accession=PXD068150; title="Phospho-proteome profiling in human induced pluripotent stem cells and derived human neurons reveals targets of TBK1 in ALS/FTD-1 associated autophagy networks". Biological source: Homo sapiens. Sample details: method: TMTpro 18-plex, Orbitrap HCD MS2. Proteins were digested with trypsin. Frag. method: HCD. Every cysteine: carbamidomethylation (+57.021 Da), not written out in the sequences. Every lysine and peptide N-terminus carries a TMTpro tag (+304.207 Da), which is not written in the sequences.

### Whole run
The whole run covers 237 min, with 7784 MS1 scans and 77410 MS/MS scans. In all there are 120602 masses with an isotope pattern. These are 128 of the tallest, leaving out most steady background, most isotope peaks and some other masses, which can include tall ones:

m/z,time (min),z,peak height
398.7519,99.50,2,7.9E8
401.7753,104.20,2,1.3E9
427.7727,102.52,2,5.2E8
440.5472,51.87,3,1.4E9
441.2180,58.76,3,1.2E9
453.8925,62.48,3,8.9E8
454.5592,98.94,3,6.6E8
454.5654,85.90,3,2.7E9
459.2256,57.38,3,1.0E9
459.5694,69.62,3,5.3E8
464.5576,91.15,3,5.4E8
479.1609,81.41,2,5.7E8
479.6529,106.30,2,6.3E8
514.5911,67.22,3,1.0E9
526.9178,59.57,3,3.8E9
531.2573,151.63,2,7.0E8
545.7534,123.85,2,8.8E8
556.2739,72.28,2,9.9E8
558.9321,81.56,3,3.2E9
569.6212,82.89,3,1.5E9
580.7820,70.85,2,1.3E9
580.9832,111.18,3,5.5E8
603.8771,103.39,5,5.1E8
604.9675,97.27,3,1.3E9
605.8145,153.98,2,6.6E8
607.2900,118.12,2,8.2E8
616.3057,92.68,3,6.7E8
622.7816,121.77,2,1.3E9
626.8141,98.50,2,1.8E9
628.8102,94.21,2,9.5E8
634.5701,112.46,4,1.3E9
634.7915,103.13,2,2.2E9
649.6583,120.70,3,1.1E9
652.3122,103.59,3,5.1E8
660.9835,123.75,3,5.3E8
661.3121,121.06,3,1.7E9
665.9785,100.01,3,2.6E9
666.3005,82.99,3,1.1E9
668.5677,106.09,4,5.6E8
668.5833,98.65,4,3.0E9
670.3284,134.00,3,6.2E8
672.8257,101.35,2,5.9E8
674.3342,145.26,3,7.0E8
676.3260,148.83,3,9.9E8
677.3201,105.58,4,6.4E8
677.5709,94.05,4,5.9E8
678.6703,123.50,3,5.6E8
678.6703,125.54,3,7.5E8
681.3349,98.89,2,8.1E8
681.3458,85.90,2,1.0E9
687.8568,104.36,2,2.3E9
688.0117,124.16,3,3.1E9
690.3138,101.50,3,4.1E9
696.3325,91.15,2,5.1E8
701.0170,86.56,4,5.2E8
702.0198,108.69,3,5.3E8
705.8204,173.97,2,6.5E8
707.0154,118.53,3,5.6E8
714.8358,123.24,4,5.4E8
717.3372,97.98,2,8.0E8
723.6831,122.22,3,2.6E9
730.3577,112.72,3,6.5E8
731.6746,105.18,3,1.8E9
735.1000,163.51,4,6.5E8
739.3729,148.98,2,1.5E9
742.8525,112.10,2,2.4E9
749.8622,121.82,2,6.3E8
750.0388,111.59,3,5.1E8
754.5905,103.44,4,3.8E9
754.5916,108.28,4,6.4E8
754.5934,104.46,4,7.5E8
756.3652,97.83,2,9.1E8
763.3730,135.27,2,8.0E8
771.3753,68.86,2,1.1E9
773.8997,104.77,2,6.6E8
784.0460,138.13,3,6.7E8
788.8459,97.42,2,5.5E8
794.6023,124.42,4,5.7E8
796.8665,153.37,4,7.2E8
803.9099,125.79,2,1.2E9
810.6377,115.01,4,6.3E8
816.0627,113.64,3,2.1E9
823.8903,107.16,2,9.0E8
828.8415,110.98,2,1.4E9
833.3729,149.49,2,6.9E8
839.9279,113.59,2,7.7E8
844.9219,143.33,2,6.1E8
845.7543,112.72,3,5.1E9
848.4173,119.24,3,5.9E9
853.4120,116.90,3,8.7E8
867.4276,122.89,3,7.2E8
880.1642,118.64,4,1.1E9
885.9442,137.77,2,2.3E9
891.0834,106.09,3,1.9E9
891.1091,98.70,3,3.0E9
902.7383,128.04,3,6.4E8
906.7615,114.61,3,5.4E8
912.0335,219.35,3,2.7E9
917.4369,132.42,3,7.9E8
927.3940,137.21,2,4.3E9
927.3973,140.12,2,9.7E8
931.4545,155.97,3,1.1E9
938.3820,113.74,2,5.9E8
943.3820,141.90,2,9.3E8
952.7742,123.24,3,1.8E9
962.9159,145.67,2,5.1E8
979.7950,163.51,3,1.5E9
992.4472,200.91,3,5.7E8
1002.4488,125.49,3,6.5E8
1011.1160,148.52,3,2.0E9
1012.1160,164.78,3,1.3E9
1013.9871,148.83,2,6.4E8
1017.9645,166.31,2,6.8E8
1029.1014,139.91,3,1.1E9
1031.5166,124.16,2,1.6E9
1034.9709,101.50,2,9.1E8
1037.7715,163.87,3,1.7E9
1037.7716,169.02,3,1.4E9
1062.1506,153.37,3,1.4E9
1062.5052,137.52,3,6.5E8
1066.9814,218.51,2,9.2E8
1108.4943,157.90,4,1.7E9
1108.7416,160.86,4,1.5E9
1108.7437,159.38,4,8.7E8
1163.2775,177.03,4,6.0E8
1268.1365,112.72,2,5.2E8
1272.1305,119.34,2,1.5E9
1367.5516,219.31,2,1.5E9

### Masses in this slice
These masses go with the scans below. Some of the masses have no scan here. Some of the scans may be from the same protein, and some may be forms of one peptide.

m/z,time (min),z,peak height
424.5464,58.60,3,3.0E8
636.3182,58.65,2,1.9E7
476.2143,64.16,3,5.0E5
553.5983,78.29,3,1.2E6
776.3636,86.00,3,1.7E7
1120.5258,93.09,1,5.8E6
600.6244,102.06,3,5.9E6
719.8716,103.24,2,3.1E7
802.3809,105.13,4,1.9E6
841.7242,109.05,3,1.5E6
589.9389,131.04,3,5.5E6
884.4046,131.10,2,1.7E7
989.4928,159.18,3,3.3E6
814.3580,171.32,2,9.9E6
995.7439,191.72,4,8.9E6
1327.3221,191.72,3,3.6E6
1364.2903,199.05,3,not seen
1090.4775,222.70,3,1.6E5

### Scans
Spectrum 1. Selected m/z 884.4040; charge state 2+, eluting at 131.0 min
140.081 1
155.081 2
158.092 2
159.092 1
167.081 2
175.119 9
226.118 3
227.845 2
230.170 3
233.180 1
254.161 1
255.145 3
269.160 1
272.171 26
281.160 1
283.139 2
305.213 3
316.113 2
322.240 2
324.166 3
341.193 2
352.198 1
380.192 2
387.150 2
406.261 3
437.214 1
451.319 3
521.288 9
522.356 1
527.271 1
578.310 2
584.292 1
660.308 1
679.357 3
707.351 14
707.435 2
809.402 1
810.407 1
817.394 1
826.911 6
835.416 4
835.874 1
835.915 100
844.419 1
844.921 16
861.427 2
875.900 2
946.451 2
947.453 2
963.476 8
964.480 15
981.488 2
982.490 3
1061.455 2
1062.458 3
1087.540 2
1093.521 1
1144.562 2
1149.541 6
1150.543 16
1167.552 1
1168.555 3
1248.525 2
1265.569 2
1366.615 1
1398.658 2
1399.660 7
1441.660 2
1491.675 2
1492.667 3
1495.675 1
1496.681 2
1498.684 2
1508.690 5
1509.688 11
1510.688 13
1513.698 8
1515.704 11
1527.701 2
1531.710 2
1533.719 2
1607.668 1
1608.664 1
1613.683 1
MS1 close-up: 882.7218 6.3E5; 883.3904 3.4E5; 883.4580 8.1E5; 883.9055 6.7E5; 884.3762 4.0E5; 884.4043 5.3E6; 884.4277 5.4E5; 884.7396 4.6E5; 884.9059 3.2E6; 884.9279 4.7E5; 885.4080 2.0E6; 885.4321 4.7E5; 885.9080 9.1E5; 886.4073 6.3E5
Possible sequences:
1) TDGEPGPQGWS[+79.9663]PR (confidence 99%)
Source protein: dCTP pyrophosphatase 1 (DCTPP1, Q9H773)
Peaks accounted for: 175.119 [y1] | 272.171 [y2] | 1061.455 [y9] | 406.261 [b1] | 521.288 [b2] | 578.310 [b3] | 707.351 [b4] | 861.427 [b6] | 158.092 [y1-NH3] | 254.161 [y2-H2O] | 255.145 [y2-NH3] | 341.193 [y3-H3PO4] | 527.271 [y4-H3PO4] | 584.292 [y5-H3PO4] | 809.402 [y7-H3PO4] | 963.476 [y9-H3PO4] | 1149.541 [y11-H3PO4] | 1398.658 [b11-H3PO4] | 679.357 [a4] | 835.416 [precursor-H3PO4²⁺] | 283.139 [internal-GPQ] | 380.192 [internal-PGPQ] | 437.214 [internal-PGPQG] | 159.092 [W immonium] | 305.213 [tag ion] | 810.407 [y7-H3PO4 13C]

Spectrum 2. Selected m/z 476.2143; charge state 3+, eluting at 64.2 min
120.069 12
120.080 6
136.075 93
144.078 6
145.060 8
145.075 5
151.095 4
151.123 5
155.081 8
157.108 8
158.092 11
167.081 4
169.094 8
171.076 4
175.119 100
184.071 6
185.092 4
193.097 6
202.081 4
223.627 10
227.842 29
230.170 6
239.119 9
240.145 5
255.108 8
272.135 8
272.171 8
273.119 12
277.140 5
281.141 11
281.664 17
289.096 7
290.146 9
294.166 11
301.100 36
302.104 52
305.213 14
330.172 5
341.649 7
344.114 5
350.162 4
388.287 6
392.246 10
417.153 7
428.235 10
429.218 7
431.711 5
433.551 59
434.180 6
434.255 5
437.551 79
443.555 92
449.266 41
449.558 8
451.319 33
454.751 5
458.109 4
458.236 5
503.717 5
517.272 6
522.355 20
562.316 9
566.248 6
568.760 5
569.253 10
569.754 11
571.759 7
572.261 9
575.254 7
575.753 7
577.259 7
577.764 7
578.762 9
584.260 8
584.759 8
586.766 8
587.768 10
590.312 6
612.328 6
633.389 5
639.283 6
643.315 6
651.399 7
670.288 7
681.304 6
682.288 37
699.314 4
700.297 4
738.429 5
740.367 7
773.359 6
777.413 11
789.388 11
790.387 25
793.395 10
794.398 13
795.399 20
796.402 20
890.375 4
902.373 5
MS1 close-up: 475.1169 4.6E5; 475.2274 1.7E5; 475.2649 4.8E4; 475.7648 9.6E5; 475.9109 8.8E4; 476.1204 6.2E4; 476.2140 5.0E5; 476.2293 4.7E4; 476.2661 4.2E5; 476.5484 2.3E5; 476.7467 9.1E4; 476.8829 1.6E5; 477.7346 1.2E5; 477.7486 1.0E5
Possible sequences:
1) SGYSS[+79.9663]DRDR (confidence 60%)
2) SGYS[+79.9663]SDRDR (confidence 40%)
These differ only in where the modification sits.
Source protein: Probable ATP-dependent RNA helicase DDX5 (DDX5, P17844)
Peaks accounted for (best match): 175.119 [y1] | 290.146 [y2] | 223.627 [y3²⁺] | 281.141 [y4²⁺] | 392.246 [b1] | 449.266 [b2] | 612.328 [b3] | 569.253 [b7²⁺] | 157.108 [y1-H2O] | 158.092 [y1-NH3] | 272.135 [y2-H2O] | 273.119 [y2-NH3] | 428.235 [y3-H2O] | 429.218 [y3-NH3] | 443.555 [precursor-H3PO4³⁺] | 136.075 [Y immonium] | 305.213 [tag ion] | 569.754 [b7²⁺ 13C]

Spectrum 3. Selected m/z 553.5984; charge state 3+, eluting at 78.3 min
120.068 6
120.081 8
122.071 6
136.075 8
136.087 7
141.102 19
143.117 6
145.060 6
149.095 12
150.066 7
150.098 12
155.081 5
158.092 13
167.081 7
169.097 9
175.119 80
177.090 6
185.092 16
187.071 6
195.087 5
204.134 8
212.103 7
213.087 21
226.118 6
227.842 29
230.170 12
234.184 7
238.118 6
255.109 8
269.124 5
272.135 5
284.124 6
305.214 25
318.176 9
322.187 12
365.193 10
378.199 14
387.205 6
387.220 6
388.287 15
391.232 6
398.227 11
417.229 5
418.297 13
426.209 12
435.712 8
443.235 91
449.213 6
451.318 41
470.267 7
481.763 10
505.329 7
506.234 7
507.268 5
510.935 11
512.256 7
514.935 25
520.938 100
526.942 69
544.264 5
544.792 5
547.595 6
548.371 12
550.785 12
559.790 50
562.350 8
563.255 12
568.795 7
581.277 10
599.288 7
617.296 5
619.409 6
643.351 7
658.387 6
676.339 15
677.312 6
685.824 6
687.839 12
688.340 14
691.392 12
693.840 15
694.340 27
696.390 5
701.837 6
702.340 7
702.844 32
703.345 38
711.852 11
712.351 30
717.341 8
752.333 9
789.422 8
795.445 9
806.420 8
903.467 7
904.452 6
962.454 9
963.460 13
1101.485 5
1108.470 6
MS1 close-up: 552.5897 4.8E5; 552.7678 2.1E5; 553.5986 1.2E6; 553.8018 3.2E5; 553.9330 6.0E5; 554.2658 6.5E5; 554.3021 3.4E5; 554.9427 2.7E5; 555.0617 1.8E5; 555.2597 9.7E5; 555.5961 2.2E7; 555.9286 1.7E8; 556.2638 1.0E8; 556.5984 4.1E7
Possible sequences:
1) ISGEDRSS[+79.9663]PGNR (confidence 95%)
Source protein: GA-binding protein alpha chain (GABPA, Q06546)
Peaks accounted for: 175.119 [y1] | 443.235 [y4] | 418.297 [b1] | 505.329 [b2] | 562.350 [b3] | 691.392 [b4] | 806.420 [b5] | 481.763 [b6²⁺] | 158.092 [y1-NH3] | 272.135 [y2-NH3] | 426.209 [y4-NH3] | 512.256 [y5-H3PO4] | 599.288 [y6-H3PO4] | 378.199 [y7-H3PO4²⁺] | 435.712 [y8-H3PO4²⁺] | 559.790 [b8-H3PO4²⁺] | 520.938 [precursor-H3PO4³⁺] | 547.595 [precursor-H2O³⁺] | 269.124 [internal-PGN] | 305.214 [tag ion]

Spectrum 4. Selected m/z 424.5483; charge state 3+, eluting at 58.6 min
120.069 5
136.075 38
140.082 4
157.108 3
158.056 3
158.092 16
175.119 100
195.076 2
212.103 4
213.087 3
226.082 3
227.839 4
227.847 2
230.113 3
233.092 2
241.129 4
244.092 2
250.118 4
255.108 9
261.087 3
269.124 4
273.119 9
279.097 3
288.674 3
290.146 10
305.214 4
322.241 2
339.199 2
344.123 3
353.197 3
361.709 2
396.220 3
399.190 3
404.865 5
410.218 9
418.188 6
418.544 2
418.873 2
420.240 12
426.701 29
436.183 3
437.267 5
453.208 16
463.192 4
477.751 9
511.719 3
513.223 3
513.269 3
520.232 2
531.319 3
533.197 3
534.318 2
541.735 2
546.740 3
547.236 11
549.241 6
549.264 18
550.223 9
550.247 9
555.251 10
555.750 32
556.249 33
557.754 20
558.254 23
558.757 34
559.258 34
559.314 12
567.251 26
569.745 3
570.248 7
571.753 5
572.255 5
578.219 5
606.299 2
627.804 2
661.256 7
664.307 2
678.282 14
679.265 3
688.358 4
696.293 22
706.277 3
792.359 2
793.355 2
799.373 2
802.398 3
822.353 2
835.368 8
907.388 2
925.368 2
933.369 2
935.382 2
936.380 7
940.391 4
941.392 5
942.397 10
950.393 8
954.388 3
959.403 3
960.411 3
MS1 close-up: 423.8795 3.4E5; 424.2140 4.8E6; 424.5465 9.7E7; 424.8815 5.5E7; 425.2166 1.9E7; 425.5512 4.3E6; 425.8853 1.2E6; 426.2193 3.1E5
Possible sequences:
1) DRENYDR (confidence 99%)
Source protein: Probable ATP-dependent RNA helicase DDX5 (DDX5, P17844)
Peaks accounted for: 175.119 [y1] | 290.146 [y2] | 453.208 [y3] | 567.251 [y4] | 696.293 [y5] | 426.701 [y6²⁺] | 420.240 [b1] | 288.674 [b2²⁺] | 353.197 [b3²⁺] | 410.218 [b4²⁺] | 549.264 [b6²⁺] | 157.108 [y1-H2O] | 158.092 [y1-NH3] | 273.119 [y2-NH3] | 436.183 [y3-NH3] | 549.241 [y4-H2O] | 550.223 [y4-NH3] | 678.282 [y5-H2O] | 679.265 [y5-NH3] | 835.368 [y6-NH3] | 418.188 [y6-NH3²⁺] | 559.314 [b2-NH3] | 688.358 [b3-NH3] | 802.398 [b4-NH3] | 418.544 [precursor-H2O³⁺] | 418.873 [precursor-NH3³⁺] | 226.082 [internal-EN-H2O] | 244.092 [internal-EN] | 279.097 [internal-YD] | 136.075 [Y immonium] | 305.214 [tag ion]

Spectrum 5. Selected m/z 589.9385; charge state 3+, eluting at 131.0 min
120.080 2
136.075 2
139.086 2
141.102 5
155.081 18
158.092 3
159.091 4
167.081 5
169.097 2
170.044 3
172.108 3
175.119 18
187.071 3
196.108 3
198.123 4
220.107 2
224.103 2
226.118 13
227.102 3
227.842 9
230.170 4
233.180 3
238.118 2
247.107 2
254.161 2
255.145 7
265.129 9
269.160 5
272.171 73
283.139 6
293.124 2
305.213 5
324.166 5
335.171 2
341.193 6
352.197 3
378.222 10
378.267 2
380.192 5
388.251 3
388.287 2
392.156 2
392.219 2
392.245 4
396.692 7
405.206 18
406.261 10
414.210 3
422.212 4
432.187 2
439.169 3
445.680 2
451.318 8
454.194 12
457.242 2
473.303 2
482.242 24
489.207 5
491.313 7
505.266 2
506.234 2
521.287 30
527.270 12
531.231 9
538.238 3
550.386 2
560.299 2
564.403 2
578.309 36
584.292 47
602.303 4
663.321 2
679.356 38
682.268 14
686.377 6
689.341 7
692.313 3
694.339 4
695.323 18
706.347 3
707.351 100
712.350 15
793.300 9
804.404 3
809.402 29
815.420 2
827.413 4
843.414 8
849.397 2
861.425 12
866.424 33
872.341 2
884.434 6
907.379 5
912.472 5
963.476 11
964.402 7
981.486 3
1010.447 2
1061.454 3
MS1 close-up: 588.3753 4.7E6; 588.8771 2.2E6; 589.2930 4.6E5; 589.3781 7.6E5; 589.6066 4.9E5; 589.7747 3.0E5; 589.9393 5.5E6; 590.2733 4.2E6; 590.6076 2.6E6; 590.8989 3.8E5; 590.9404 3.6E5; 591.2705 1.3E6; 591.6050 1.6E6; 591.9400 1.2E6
Same neutral mass as scan 1, in a different charge state and at about the same time. Shared peaks include scan 1's b1, b2, b3, b4, b6, y1, y2 and y9.
Possible sequences:
1) TDGEPGPQGWS[+79.9663]PR (confidence 99%)
Source protein: dCTP pyrophosphatase 1 (DCTPP1, Q9H773)
Peaks accounted for: 175.119 [y1] | 272.171 [y2] | 439.169 [y3] | 682.268 [y5] | 907.379 [y7] | 454.194 [y7²⁺] | 964.402 [y8] | 1061.454 [y9] | 531.231 [y9²⁺] | 406.261 [b1] | 521.287 [b2] | 578.309 [b3] | 707.351 [b4] | 804.404 [b5] | 861.425 [b6] | 158.092 [y1-NH3] | 254.161 [y2-H2O] | 255.145 [y2-NH3] | 341.193 [y3-H3PO4] | 527.270 [y4-H3PO4] | 584.292 [y5-H3PO4] | 712.350 [y6-H3PO4] | 793.300 [y6-NH3] | 809.402 [y7-H3PO4] | 405.206 [y7-H3PO4²⁺] | 445.680 [y7-NH3²⁺] | 866.424 [y8-H3PO4] | 963.476 [y9-H3PO4] | 482.242 [y9-H3PO4²⁺] | 560.299 [b3-H2O] | 689.341 [b4-H2O] | 843.414 [b6-H2O] | 378.267 [a1] | 679.356 [a4] | 155.081 [internal-PG] | 187.071 [internal-GE] | 198.123 [internal-PQ-CO] | 226.118 [internal-PQ] | 227.102 [internal-EP] | 283.139 [internal-GPQ] | 380.192 [internal-PGPQ] | 159.091 [W immonium] | 305.213 [tag ion]

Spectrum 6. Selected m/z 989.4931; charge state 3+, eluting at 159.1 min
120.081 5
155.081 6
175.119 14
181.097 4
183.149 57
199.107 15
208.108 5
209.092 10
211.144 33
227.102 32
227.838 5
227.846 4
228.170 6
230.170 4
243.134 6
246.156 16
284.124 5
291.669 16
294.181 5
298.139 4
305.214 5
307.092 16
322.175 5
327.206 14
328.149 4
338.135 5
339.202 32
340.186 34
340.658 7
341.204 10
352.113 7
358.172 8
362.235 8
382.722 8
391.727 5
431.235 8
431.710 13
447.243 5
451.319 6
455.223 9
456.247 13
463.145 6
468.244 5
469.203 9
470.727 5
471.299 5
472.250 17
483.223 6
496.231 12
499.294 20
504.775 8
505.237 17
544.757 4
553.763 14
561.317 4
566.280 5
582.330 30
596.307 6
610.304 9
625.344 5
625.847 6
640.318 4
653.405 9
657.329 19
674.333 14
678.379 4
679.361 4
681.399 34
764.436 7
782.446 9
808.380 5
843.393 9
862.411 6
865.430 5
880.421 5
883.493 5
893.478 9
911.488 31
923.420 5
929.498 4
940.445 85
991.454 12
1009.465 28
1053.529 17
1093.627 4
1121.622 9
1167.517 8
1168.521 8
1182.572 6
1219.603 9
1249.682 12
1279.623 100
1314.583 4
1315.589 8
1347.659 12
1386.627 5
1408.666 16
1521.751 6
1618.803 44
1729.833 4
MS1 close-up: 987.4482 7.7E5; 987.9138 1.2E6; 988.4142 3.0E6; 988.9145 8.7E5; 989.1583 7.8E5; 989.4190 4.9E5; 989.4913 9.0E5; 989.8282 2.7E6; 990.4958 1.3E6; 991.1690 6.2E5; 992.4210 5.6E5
Possible sequences:
1) GHT[+79.9663]VTEPIQPLEPELPGEGQPEAR isolated at M+1 (confidence 99%)
Source protein: DNA-directed RNA polymerase I subunit RPA34 (POLR1G, O15446)
Peaks accounted for: 175.119 [y1] | 246.156 [y2] | 472.250 [y4] | 657.329 [y6] | 843.393 [y8] | 940.445 [y9] | 470.727 [y9²⁺] | 1053.529 [y10] | 1182.572 [y11] | 1279.623 [y12] | 640.318 [y12²⁺] | 1408.666 [y13] | 1521.751 [y14] | 1618.803 [y15] | 362.235 [b1] | 499.294 [b2] | 340.658 [b3²⁺] | 880.421 [b5] | 1009.465 [b6] | 505.237 [b6²⁺] | 553.763 [b7²⁺] | 1219.603 [b8] | 610.304 [b8²⁺] | 1347.659 [b9] | 674.333 [b9²⁺] | 358.172 [y3-NH3] | 455.223 [y4-NH3] | 923.420 [y9-NH3] | 1729.833 [y16-NH3] | 582.330 [b3-H3PO4] | 291.669 [b3-H3PO4²⁺] | 681.399 [b4-H3PO4] | 341.204 [b4-H3PO4²⁺] | 782.446 [b5-H3PO4] | 862.411 [b5-H2O] | 391.727 [b5-H3PO4²⁺] | 431.710 [b5-H2O²⁺] | 911.488 [b6-H3PO4] | 991.454 [b6-H2O] | 456.247 [b6-H3PO4²⁺] | 496.231 [b6-H2O²⁺] | 504.775 [b7-H3PO4²⁺] | 544.757 [b7-H2O²⁺] | 1121.622 [b8-H3PO4] | 561.317 [b8-H3PO4²⁺] | 1249.682 [b9-H3PO4] | 625.344 [b9-H3PO4²⁺] | 471.299 [a2] | 155.081 [internal-PG] | 183.149 [internal-PI-CO] | 199.107 [internal-EP-CO] | 209.092 [internal-EP-H2O] | 211.144 [internal-PI] | 227.102 [internal-EP] | 243.134 [internal-LE] | 284.124 [internal-PGE] | 298.139 [internal-PEA] | 322.175 [internal-EPI-H2O] | 328.149 [internal-TEP] | 339.202 [internal-PIQ] | 340.186 [internal-EPI] | 468.244 [internal-EPIQ] | 469.203 [internal-PGEGQ] | 566.280 [internal-PLEPE] | 678.379 [internal-PIQPLE] | 679.361 [internal-PLEPEL] | 305.214 [tag ion] | 625.847 [b9-H3PO4²⁺ 13C]

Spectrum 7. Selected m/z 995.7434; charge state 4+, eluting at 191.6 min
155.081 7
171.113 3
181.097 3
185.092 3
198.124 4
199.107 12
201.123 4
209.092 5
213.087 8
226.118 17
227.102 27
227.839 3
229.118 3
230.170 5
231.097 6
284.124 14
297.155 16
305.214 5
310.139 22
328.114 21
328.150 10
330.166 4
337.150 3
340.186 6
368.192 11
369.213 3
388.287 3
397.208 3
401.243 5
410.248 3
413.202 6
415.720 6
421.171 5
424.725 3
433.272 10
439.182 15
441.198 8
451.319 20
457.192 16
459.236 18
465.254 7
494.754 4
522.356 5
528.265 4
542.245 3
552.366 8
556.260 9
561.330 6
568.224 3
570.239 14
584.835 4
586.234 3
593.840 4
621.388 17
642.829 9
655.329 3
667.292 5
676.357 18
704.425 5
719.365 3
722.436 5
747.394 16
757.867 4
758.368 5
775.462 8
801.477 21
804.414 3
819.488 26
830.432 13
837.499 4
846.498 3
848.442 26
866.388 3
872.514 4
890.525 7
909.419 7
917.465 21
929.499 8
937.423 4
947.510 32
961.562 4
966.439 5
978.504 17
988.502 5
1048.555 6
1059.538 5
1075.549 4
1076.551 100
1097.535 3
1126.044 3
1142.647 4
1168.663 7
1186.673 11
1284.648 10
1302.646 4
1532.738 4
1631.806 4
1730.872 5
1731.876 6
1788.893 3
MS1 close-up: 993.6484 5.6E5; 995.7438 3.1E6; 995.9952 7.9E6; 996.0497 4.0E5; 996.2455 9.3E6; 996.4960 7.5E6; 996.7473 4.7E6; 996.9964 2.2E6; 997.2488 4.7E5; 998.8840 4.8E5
Possible sequences:
1) QQDATVEPETEVVGPELPDDLEPQAAPTS[+79.9663]TK (confidence 95%)
Source protein: DNA-directed RNA polymerase I subunit RPA34 (POLR1G, O15446)
Peaks accounted for: 451.319 [y1] | 552.366 [y2] | 719.365 [y3] | 917.465 [y5] | 459.236 [y5²⁺] | 988.502 [y6] | 494.754 [y6²⁺] | 1059.538 [y7] | 1284.648 [y9] | 642.829 [y9²⁺] | 433.272 [b1] | 561.330 [b2] | 676.357 [b3] | 747.394 [b4] | 848.442 [b5] | 947.510 [b6] | 1076.551 [b7] | 1302.646 [b9] | 1532.738 [b11] | 1631.806 [b12] | 1730.872 [b13] | 621.388 [y3-H3PO4] | 722.436 [y4-H3PO4] | 819.488 [y5-H3PO4] | 410.248 [y5-H3PO4²⁺] | 890.525 [y6-H3PO4] | 961.562 [y7-H3PO4] | 1186.673 [y9-H3PO4] | 593.840 [y9-H3PO4²⁺] | 830.432 [b5-H2O] | 929.499 [b6-H2O] | 1048.555 [a7] | 155.081 [internal-GP] | 171.113 [internal-PT-CO] | 181.097 [internal-PT-H2O] | 185.092 [internal-PD-CO] | 198.124 [internal-PQ-CO] | 199.107 [internal-PT] | 201.123 [internal-TV] | 209.092 [internal-EP-H2O] | 213.087 [internal-PD] | 226.118 [internal-PQ] | 227.102 [internal-EP] | 229.118 [internal-VE] | 231.097 [internal-ET] | 284.124 [internal-GPE] | 297.155 [internal-PQA] | 310.139 [internal-PET-H2O] | 328.114 [internal-PDD] | 328.150 [internal-PET] | 330.166 [internal-TVE] | 340.186 [internal-PEL] | 368.192 [internal-PQAA] | 397.208 [internal-GPEL] | 441.198 [internal-LPDD] | 457.192 [internal-EPET] | 556.260 [internal-PETEV] | 570.239 [internal-PDDLE] | 655.329 [internal-PETEVV] | 667.292 [internal-PELPDD] | 305.214 [tag ion] | 1731.876 [b13 13C]

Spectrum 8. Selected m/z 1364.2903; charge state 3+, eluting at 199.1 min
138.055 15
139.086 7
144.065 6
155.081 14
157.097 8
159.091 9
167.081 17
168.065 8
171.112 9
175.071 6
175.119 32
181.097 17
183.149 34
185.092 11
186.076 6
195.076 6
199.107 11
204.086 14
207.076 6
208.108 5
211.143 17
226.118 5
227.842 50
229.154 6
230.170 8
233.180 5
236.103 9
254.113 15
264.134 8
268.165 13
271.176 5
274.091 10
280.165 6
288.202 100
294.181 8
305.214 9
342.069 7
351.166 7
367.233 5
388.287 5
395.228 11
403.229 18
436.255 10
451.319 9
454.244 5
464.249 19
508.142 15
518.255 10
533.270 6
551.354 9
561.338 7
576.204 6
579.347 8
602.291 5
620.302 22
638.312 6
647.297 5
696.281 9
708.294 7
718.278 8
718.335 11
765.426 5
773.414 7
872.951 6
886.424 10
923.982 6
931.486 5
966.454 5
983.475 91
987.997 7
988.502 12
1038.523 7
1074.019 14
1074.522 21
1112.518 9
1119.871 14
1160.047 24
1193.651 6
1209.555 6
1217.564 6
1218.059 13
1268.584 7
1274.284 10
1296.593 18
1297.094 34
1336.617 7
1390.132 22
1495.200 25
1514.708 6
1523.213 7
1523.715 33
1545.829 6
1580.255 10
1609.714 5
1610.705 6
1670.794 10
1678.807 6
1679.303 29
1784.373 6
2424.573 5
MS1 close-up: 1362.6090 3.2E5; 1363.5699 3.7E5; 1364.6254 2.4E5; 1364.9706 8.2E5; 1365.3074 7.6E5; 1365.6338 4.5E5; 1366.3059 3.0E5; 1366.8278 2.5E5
Possible sequences: no reliable match

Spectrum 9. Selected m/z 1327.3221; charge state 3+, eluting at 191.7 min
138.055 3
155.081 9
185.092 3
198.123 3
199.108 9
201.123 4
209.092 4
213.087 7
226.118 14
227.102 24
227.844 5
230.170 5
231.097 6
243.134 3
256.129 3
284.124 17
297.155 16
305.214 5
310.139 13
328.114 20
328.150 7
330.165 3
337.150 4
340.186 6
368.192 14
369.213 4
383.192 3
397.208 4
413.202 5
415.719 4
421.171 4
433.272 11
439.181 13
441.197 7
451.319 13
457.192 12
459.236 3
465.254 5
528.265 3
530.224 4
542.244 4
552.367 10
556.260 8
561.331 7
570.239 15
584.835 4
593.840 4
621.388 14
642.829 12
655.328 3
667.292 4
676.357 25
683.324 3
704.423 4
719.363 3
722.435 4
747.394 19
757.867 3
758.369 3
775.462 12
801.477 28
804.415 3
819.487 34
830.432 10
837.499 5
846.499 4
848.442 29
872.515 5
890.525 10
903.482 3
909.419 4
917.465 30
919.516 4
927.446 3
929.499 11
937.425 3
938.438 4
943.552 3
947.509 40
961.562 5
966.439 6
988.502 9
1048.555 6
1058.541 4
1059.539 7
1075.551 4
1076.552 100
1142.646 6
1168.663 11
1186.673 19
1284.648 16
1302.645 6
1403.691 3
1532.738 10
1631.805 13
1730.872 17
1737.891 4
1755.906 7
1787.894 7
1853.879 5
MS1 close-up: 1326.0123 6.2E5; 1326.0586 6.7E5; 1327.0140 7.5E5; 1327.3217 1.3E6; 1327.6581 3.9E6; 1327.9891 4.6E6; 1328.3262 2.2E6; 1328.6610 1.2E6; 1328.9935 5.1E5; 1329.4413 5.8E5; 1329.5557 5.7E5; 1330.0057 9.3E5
The same neutral mass as scan 7, at another charge and at about the same time. Recurring here: scan 7's y2, y3, y5, y5²⁺, y6, y7, y9 and y9²⁺.
Possible sequences:
1) QQDATVEPETEVVGPELPDDLEPQAAPTS[+79.9663]TK (confidence 98%)
Source protein: DNA-directed RNA polymerase I subunit RPA34 (POLR1G, O15446)
Peaks accounted for: 451.319 [y1] | 552.367 [y2] | 719.363 [y3] | 917.465 [y5] | 459.236 [y5²⁺] | 988.502 [y6] | 1059.539 [y7] | 1284.648 [y9] | 642.829 [y9²⁺] | 1853.879 [y14] | 927.446 [y14²⁺] | 433.272 [b1] | 561.331 [b2] | 676.357 [b3] | 747.394 [b4] | 848.442 [b5] | 947.509 [b6] | 1076.552 [b7] | 1302.645 [b9] | 1403.691 [b10] | 1532.738 [b11] | 1631.805 [b12] | 1730.872 [b13] | 1787.894 [b14] | 621.388 [y3-H3PO4] | 722.435 [y4-H3PO4] | 819.487 [y5-H3PO4] | 890.525 [y6-H3PO4] | 961.562 [y7-H3PO4] | 1186.673 [y9-H3PO4] | 593.840 [y9-H3PO4²⁺] | 1755.906 [y14-H3PO4] | 830.432 [b5-H2O] | 929.499 [b6-H2O] | 1058.541 [b7-H2O] | 919.516 [a6] | 1048.555 [a7] | 155.081 [internal-GP] | 185.092 [internal-PD-CO] | 198.123 [internal-PQ-CO] | 199.108 [internal-PT] | 201.123 [internal-TV] | 209.092 [internal-EP-H2O] | 213.087 [internal-PD] | 226.118 [internal-PQ] | 227.102 [internal-EP] | 231.097 [internal-ET] | 243.134 [internal-EL] | 284.124 [internal-GPE] | 297.155 [internal-PQA] | 310.139 [internal-PET-H2O] | 328.114 [internal-PDD] | 328.150 [internal-PET] | 330.165 [internal-TVE] | 340.186 [internal-PEL] | 368.192 [internal-PQAA] | 383.192 [internal-VGPE] | 397.208 [internal-GPEL] | 441.197 [internal-LPDD] | 457.192 [internal-EPET] | 556.260 [internal-PETEV] | 570.239 [internal-PDDLE] | 655.328 [internal-PETEVV] | 667.292 [internal-PELPDD] | 305.214 [tag ion]

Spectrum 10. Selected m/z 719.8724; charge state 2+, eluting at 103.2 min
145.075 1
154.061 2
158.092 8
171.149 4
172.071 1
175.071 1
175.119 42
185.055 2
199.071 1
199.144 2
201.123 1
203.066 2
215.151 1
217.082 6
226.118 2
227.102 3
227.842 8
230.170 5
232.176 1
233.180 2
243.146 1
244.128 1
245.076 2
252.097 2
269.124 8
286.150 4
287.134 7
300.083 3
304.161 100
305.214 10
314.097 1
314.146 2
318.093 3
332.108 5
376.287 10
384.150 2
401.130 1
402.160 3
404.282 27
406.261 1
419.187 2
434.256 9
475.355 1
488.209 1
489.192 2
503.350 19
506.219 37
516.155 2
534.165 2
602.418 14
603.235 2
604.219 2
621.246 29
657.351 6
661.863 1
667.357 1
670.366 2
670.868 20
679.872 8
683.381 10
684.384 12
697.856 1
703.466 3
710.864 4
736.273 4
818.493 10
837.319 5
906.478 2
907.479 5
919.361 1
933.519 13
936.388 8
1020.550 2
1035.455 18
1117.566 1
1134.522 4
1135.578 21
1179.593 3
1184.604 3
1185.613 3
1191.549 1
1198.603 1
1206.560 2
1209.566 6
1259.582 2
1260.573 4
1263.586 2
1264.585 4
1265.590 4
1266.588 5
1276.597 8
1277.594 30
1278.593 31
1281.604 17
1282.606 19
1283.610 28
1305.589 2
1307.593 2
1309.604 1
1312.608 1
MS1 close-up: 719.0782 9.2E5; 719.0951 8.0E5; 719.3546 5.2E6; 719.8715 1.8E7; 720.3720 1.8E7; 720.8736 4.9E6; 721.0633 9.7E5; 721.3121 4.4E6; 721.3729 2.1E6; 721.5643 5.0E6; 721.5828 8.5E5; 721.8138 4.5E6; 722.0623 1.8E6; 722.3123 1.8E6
Possible sequences:
1) VVVTDDSDER (confidence 99%)
Source protein: Myb-binding protein 1A (MYBBP1A, Q9BQG0)
Peaks accounted for: 175.119 [y1] | 304.161 [y2] | 419.187 [y3] | 506.219 [y4] | 621.246 [y5] | 736.273 [y6] | 837.319 [y7] | 936.388 [y8] | 1035.455 [y9] | 404.282 [b1] | 503.350 [b2] | 602.418 [b3] | 703.466 [b4] | 818.493 [b5] | 933.519 [b6] | 1020.550 [b7] | 1135.578 [b8] | 158.092 [y1-NH3] | 286.150 [y2-H2O] | 287.134 [y2-NH3] | 402.160 [y3-NH3] | 488.209 [y4-H2O] | 489.192 [y4-NH3] | 603.235 [y5-H2O] | 604.219 [y5-NH3] | 919.361 [y8-NH3] | 1117.566 [b8-H2O] | 376.287 [a1] | 475.355 [a2] | 710.864 [precursor-H2O²⁺] | 171.149 [internal-VV-CO] | 175.071 [internal-DS-CO] | 185.055 [internal-DS-H2O] | 199.071 [internal-TD-H2O] | 199.144 [internal-VV] | 201.123 [internal-VT] | 203.066 [internal-DS] | 217.082 [internal-TD] | 245.076 [internal-DE] | 300.083 [internal-DDS-H2O] | 314.097 [internal-TDD-H2O] | 318.093 [internal-DDS] | 332.108 [internal-TDD] | 305.214 [tag ion]

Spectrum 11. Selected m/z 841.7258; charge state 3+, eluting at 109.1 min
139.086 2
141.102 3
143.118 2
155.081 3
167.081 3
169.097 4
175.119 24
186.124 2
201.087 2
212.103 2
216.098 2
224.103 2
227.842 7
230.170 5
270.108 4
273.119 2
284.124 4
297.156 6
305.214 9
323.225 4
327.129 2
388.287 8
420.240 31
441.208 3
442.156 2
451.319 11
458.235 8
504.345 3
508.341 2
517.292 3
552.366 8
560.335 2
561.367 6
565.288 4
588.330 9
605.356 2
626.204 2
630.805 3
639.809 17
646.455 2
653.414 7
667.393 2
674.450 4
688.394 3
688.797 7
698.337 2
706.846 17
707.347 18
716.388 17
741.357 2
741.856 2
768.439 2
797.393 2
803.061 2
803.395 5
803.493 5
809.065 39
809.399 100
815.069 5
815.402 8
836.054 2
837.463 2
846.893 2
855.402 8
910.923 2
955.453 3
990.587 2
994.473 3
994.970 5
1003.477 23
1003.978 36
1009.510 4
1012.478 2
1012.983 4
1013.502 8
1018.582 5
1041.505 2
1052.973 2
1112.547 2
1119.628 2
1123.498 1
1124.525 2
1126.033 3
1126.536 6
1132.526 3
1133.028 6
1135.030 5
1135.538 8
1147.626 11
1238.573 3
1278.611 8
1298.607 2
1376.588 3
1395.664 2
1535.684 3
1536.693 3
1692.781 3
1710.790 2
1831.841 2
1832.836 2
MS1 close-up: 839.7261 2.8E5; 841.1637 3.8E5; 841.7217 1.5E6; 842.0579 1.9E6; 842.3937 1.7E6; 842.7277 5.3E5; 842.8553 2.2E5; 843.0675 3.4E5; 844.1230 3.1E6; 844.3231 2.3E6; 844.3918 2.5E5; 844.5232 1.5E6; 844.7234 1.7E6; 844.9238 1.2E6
Possible sequences:
1) DPAQPMS[+79.9663]PGEATQSGARPADR (confidence 90%)
Source protein: Myb-binding protein 1A (MYBBP1A, Q9BQG0)
Peaks accounted for: 175.119 [y1] | 458.235 [y4] | 565.288 [y11²⁺] | 706.846 [y14²⁺] | 420.240 [b1] | 517.292 [b2] | 588.330 [b3] | 716.388 [b4] | 273.119 [y2-NH3] | 441.208 [y4-NH3] | 1041.505 [y10-NH3] | 1112.547 [y11-NH3] | 1298.607 [y13-NH3] | 1395.664 [y14-NH3] | 698.337 [y14-NH3²⁺] | 741.357 [y15-H3PO4²⁺] | 855.402 [y17-H3PO4²⁺] | 1003.477 [y20-H3PO4²⁺] | 1013.502 [b7-H3PO4] | 1376.588 [b10-H2O] | 1126.033 [b20-H3PO4²⁺] | 560.335 [a3] | 688.394 [a4] | 809.065 [precursor-H3PO4³⁺] | 836.054 [precursor-NH3³⁺] | 216.098 [internal-SGA] | 284.124 [internal-PGE] | 297.156 [internal-PAQ] | 305.214 [tag ion] | 707.347 [y14²⁺ 13C] | 741.856 [y15-H3PO4²⁺ 13C] | 809.399 [precursor-H3PO4³⁺ 13C] | 1003.978 [y20-H3PO4²⁺ 13C] | 1126.536 [b20-H3PO4²⁺ 13C]

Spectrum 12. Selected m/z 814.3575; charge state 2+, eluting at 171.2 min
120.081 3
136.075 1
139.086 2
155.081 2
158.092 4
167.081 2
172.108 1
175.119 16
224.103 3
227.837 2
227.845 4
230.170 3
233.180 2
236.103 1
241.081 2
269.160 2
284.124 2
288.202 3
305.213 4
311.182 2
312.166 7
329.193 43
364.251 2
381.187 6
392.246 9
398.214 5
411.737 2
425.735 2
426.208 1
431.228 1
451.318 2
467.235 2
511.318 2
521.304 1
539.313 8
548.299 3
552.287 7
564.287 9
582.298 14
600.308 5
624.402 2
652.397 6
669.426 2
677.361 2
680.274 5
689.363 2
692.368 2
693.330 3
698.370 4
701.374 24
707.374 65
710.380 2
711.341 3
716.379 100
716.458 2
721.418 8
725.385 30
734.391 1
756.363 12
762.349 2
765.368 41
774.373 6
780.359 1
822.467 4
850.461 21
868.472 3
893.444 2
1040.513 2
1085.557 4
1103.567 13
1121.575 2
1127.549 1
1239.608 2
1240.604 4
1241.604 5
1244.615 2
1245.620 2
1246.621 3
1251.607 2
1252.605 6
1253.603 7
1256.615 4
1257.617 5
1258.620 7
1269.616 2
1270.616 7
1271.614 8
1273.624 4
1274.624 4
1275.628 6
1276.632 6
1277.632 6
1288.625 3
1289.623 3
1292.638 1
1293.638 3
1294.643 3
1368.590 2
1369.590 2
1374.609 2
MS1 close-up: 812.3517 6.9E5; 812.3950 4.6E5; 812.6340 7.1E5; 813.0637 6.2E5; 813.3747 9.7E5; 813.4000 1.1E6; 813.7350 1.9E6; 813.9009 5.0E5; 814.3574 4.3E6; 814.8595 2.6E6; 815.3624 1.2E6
Possible sequences:
1) SFLS[+79.9663]EPSS[+79.9663]PGR (confidence 98%)
Source protein: Protein virilizer homolog (VIRMA, Q69YN4)
Peaks accounted for: 175.119 [y1] | 329.193 [y3] | 680.274 [y6] | 392.246 [b1] | 539.313 [b2] | 652.397 [b3] | 158.092 [y1-NH3] | 311.182 [y3-H2O] | 312.166 [y3-NH3] | 398.214 [y4-H3PO4] | 582.298 [y6-H3PO4] | 711.341 [y7-H3PO4] | 521.304 [b2-H2O] | 721.418 [b4-H3PO4] | 850.461 [b5-H3PO4] | 364.251 [a1] | 511.318 [a2] | 624.402 [a3] | 765.368 [precursor-H3PO4²⁺] | 120.081 [F immonium] | 305.213 [tag ion]

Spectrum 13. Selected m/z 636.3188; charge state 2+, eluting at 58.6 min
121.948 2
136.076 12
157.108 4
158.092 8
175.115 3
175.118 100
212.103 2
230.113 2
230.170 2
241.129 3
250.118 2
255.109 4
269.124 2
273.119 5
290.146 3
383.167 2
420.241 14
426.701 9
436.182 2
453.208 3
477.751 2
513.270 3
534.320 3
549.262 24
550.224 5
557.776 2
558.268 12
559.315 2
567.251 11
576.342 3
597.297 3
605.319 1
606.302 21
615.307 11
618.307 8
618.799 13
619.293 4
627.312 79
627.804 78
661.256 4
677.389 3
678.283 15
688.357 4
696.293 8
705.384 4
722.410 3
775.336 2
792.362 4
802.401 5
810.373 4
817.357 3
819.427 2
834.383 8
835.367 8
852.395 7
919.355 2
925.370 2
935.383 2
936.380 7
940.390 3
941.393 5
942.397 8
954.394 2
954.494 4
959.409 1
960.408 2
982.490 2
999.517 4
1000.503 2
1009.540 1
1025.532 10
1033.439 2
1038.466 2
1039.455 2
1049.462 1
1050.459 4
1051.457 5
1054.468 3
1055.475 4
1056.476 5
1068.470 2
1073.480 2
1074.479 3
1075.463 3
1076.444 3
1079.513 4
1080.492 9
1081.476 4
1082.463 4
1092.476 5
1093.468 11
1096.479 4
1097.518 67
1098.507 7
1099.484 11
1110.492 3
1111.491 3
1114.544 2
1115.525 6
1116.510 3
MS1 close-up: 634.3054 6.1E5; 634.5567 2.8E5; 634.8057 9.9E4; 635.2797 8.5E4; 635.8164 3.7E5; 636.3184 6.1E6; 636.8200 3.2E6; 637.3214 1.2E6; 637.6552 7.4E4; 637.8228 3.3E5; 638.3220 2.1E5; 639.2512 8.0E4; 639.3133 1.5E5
Same neutral mass as scan 4, in a different charge state and at about the same time. Shared peaks include scan 4's b1, b6²⁺, y1, y2, y3, y4, y5 and y6²⁺.
Possible sequences:
1) DRENYDR (confidence 99%)
Source protein: Probable ATP-dependent RNA helicase DDX5 (DDX5, P17844)
Peaks accounted for: 175.118 [y1] | 290.146 [y2] | 453.208 [y3] | 567.251 [y4] | 696.293 [y5] | 852.395 [y6] | 426.701 [y6²⁺] | 420.241 [b1] | 576.342 [b2] | 705.384 [b3] | 819.427 [b4] | 982.490 [b5] | 1097.518 [b6] | 549.262 [b6²⁺] | 157.108 [y1-H2O] | 158.092 [y1-NH3] | 273.119 [y2-NH3] | 436.182 [y3-NH3] | 550.224 [y4-NH3] | 678.283 [y5-H2O] | 834.383 [y6-H2O] | 835.367 [y6-NH3] | 559.315 [b2-NH3] | 688.357 [b3-NH3] | 802.401 [b4-NH3] | 1079.513 [b6-H2O] | 1080.492 [b6-NH3] | 677.389 [a3] | 954.494 [a5] | 627.312 [precursor-H2O²⁺] | 627.804 [precursor-NH3²⁺] | 136.076 [Y immonium]

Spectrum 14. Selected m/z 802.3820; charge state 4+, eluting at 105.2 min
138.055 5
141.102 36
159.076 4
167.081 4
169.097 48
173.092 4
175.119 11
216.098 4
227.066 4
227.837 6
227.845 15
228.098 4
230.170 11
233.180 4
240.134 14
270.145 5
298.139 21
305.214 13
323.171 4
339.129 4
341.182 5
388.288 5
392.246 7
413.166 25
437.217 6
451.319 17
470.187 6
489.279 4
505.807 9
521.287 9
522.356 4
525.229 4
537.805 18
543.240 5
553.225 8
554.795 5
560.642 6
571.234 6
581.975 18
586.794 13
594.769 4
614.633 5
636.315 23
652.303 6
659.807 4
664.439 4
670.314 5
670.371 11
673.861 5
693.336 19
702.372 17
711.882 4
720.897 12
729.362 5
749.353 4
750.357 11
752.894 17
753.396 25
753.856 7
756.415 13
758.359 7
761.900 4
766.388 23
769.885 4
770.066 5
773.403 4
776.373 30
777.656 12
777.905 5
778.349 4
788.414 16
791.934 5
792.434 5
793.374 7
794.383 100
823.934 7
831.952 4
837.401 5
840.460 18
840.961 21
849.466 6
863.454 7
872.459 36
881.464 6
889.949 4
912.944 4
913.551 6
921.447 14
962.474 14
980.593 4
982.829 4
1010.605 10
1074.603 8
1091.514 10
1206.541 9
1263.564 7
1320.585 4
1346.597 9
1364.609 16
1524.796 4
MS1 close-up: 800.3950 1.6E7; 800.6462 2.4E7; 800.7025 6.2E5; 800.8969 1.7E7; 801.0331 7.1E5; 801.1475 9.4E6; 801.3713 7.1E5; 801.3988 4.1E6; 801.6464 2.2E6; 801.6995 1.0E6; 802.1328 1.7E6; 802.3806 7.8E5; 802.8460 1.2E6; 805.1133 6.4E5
Possible sequences:
1) SEDGTPAEDGTPAATGGSQPPS[+79.9663]M[+15.9949]GRK isolated at M+1 (confidence 99%)
Source protein: Myb-binding protein 1A (MYBBP1A, Q9BQG0)
Peaks accounted for: 451.319 [y1] | 664.439 [y3] | 586.794 [y7²⁺] | 837.401 [y13²⁺] | 921.447 [y15²⁺] | 614.633 [y15³⁺] | 392.246 [b1] | 521.287 [b2] | 636.315 [b3] | 693.336 [b4] | 794.383 [b5] | 962.474 [b7] | 1091.514 [b8] | 1206.541 [b9] | 1263.564 [b10] | 1364.609 [b11] | 489.279 [y6-H3PO4²⁺] | 1074.603 [y7-H3PO4] | 537.805 [y7-H3PO4²⁺] | 554.795 [y7-CH4SO²⁺] | 673.861 [y10-H3PO4²⁺] | 702.372 [y11-H3PO4²⁺] | 752.894 [y12-H3PO4²⁺] | 793.374 [y12-NH3²⁺] | 788.414 [y13-H3PO4²⁺] | 823.934 [y14-H3PO4²⁺] | 872.459 [y15-H3PO4²⁺] | 776.373 [b5-H2O] | 1346.597 [b11-H2O] | 766.388 [a5] | 141.102 [internal-PA-CO] | 159.076 [internal-GT] | 169.097 [internal-PA] | 173.092 [internal-AT] | 216.098 [internal-SQ] | 240.134 [internal-PAA] | 270.145 [internal-TPA] | 298.139 [internal-PAE] | 323.171 [internal-QPP] | 341.182 [internal-TPAA] | 413.166 [internal-PAED] | 470.187 [internal-PAEDG] | 571.234 [internal-PAEDGT] | 305.214 [tag ion] | 753.396 [y12-H3PO4²⁺ 13C]

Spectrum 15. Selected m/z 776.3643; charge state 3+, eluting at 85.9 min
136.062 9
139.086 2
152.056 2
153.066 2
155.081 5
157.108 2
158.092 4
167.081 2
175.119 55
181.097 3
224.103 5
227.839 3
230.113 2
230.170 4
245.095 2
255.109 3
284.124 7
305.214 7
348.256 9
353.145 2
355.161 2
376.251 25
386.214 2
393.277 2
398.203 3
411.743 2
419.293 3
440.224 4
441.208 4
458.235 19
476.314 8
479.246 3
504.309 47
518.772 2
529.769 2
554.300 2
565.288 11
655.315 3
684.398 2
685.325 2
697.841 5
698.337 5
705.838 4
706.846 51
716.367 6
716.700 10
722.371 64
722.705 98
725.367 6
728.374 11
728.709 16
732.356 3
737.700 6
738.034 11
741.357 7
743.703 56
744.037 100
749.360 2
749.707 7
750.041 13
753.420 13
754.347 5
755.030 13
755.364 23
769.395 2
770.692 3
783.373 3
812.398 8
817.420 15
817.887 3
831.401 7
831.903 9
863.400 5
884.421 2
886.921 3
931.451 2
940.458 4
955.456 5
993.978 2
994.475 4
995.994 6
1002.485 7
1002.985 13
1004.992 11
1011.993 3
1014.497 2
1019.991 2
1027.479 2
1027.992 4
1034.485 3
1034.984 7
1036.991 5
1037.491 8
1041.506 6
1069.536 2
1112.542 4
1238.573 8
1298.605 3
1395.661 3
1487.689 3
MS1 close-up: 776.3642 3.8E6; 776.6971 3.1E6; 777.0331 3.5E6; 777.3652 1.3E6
Compared with scan 11, this peptide measures about 196.08 Da lighter. Shared peaks include scan 11's y1, y4, y11²⁺ and y14²⁺.
Possible sequences:
1) AQPM[+15.9949]S[+79.9663]PGEATQSGARPADR (confidence 99%)
Source protein: Myb-binding protein 1A (MYBBP1A, Q9BQG0)
Peaks accounted for: 175.119 [y1] | 181.097 [y3²⁺] | 458.235 [y4] | 479.246 [y9²⁺] | 529.769 [y10²⁺] | 565.288 [y11²⁺] | 706.846 [y14²⁺] | 376.251 [b1] | 504.309 [b2] | 157.108 [y1-H2O] | 158.092 [y1-NH3] | 440.224 [y4-H2O] | 441.208 [y4-NH3] | 725.367 [y7-NH3] | 812.398 [y8-NH3] | 940.458 [y9-NH3] | 1041.506 [y10-NH3] | 1112.542 [y11-NH3] | 1298.605 [y13-NH3] | 1395.661 [y14-NH3] | 697.841 [y14-H2O²⁺] | 698.337 [y14-NH3²⁺] | 741.357 [y15-H3PO4²⁺] | 863.400 [y17-H3PO4²⁺] | 684.398 [b4-CH4SO] | 817.420 [b5-H3PO4] | 1027.992 [b18-H3PO4²⁺] | 348.256 [a1] | 476.314 [a2] | 743.703 [precursor-H3PO4³⁺] | 755.030 [precursor-CH4SO³⁺] | 770.692 [precursor-NH3³⁺] | 284.124 [internal-PGE] | 355.161 [internal-PGEA] | 305.214 [tag ion] | 744.037 [precursor-H3PO4³⁺ 13C] | 755.364 [precursor-CH4SO³⁺ 13C]

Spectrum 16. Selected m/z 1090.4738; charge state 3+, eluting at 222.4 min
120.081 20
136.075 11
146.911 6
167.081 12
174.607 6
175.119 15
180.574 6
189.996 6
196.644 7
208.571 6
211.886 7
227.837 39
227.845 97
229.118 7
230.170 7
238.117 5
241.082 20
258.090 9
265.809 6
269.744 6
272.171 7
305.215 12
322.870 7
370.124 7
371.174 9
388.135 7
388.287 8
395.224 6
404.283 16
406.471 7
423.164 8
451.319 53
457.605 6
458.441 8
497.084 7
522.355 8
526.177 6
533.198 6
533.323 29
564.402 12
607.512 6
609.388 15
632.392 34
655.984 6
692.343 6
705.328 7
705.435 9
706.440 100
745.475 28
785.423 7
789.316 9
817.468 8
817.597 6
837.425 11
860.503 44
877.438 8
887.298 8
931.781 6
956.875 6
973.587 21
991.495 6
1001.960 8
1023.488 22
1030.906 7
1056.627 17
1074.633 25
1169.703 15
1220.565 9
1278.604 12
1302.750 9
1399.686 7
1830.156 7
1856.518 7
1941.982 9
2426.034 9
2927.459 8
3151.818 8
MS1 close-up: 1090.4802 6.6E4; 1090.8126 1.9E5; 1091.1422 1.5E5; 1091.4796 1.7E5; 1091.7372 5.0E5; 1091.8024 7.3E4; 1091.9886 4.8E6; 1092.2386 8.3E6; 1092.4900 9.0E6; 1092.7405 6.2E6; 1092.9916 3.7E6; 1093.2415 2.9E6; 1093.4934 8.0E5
Possible sequences:
1) VEVIDLTIDS[+79.9663]S[+79.9663]S[+79.9663]DEEEEEPSAK (confidence 85%)
2) none of these (confidence 15%)
Source protein: E3 SUMO-protein ligase PIAS1 (PIAS1, O75925)
Peaks accounted for: 451.319 [y1] | 522.355 [y2] | 609.388 [y3] | 706.440 [y4] | 404.283 [b1] | 533.323 [b2] | 632.392 [b3] | 745.475 [b4] | 860.503 [b5] | 973.587 [b6] | 1074.633 [b7] | 1302.750 [b9] | 817.468 [y5-H2O] | 1056.627 [b7-H2O] | 1169.703 [b8-H2O] | 370.124 [internal-EEE-H2O] | 388.135 [internal-EEE] | 305.215 [tag ion]

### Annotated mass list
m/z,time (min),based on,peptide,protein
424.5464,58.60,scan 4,DRENYDR,DDX5
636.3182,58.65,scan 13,DRENYDR,DDX5
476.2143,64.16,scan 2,SGYSS[+79.9663]DRDR (site uncertain),DDX5
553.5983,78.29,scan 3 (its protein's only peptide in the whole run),ISGEDRSS[+79.9663]PGNR,GABPA (rests on one peptide)
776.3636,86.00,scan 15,AQPM[+15.9949]S[+79.9663]PGEATQSGARPADR,MYBBP1A
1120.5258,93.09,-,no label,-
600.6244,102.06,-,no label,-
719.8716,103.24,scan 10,VVVTDDSDER,MYBBP1A
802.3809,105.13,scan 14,SEDGTPAEDGTPAATGGSQPPS[+79.9663]M[+15.9949]GRK isolated at M+1,MYBBP1A
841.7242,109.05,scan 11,DPAQPMS[+79.9663]PGEATQSGARPADR,MYBBP1A
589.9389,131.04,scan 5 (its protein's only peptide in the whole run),TDGEPGPQGWS[+79.9663]PR,DCTPP1 (rests on one peptide)
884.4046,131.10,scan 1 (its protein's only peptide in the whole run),TDGEPGPQGWS[+79.9663]PR,DCTPP1 (rests on one peptide)
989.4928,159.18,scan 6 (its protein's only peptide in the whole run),GHT[+79.9663]VTEPIQPLEPELPGEGQPEAR isolated at M+1,POLR1G (rests on one peptide)
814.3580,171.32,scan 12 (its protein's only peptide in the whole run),SFLS[+79.9663]EPSS[+79.9663]PGR,VIRMA (rests on one peptide)
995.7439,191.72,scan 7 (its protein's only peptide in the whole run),QQDATVEPETEVVGPELPDDLEPQAAPTS[+79.9663]TK,POLR1G (rests on one peptide)
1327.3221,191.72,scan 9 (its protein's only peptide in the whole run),QQDATVEPETEVVGPELPDDLEPQAAPTS[+79.9663]TK,POLR1G (rests on one peptide)
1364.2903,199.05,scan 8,no label,-
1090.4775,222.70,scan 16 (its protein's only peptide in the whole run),VEVIDLTIDS[+79.9663]S[+79.9663]S[+79.9663]DEEEEEPSAK,PIAS1 (rests on one peptide)

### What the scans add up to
- Scans 2, 4 and 13: 2 peptides of Probable ATP-dependent RNA helicase DDX5 (DDX5, P17844). These scans cover residues 2-10 and 510-516 of its 614 residues.
- Scans 6, 7 and 9: 2 peptides of DNA-directed RNA polymerase I subunit RPA34 (POLR1G, O15446). These scans cover residues 392-422 and 431-454 of its 510 residues.
- Scans 10, 11, 14 and 15: 4 peptides of Myb-binding protein 1A (MYBBP1A, Q9BQG0). These scans cover residues 5-25, 705-714 and 1186-1211 of its 1328 residues.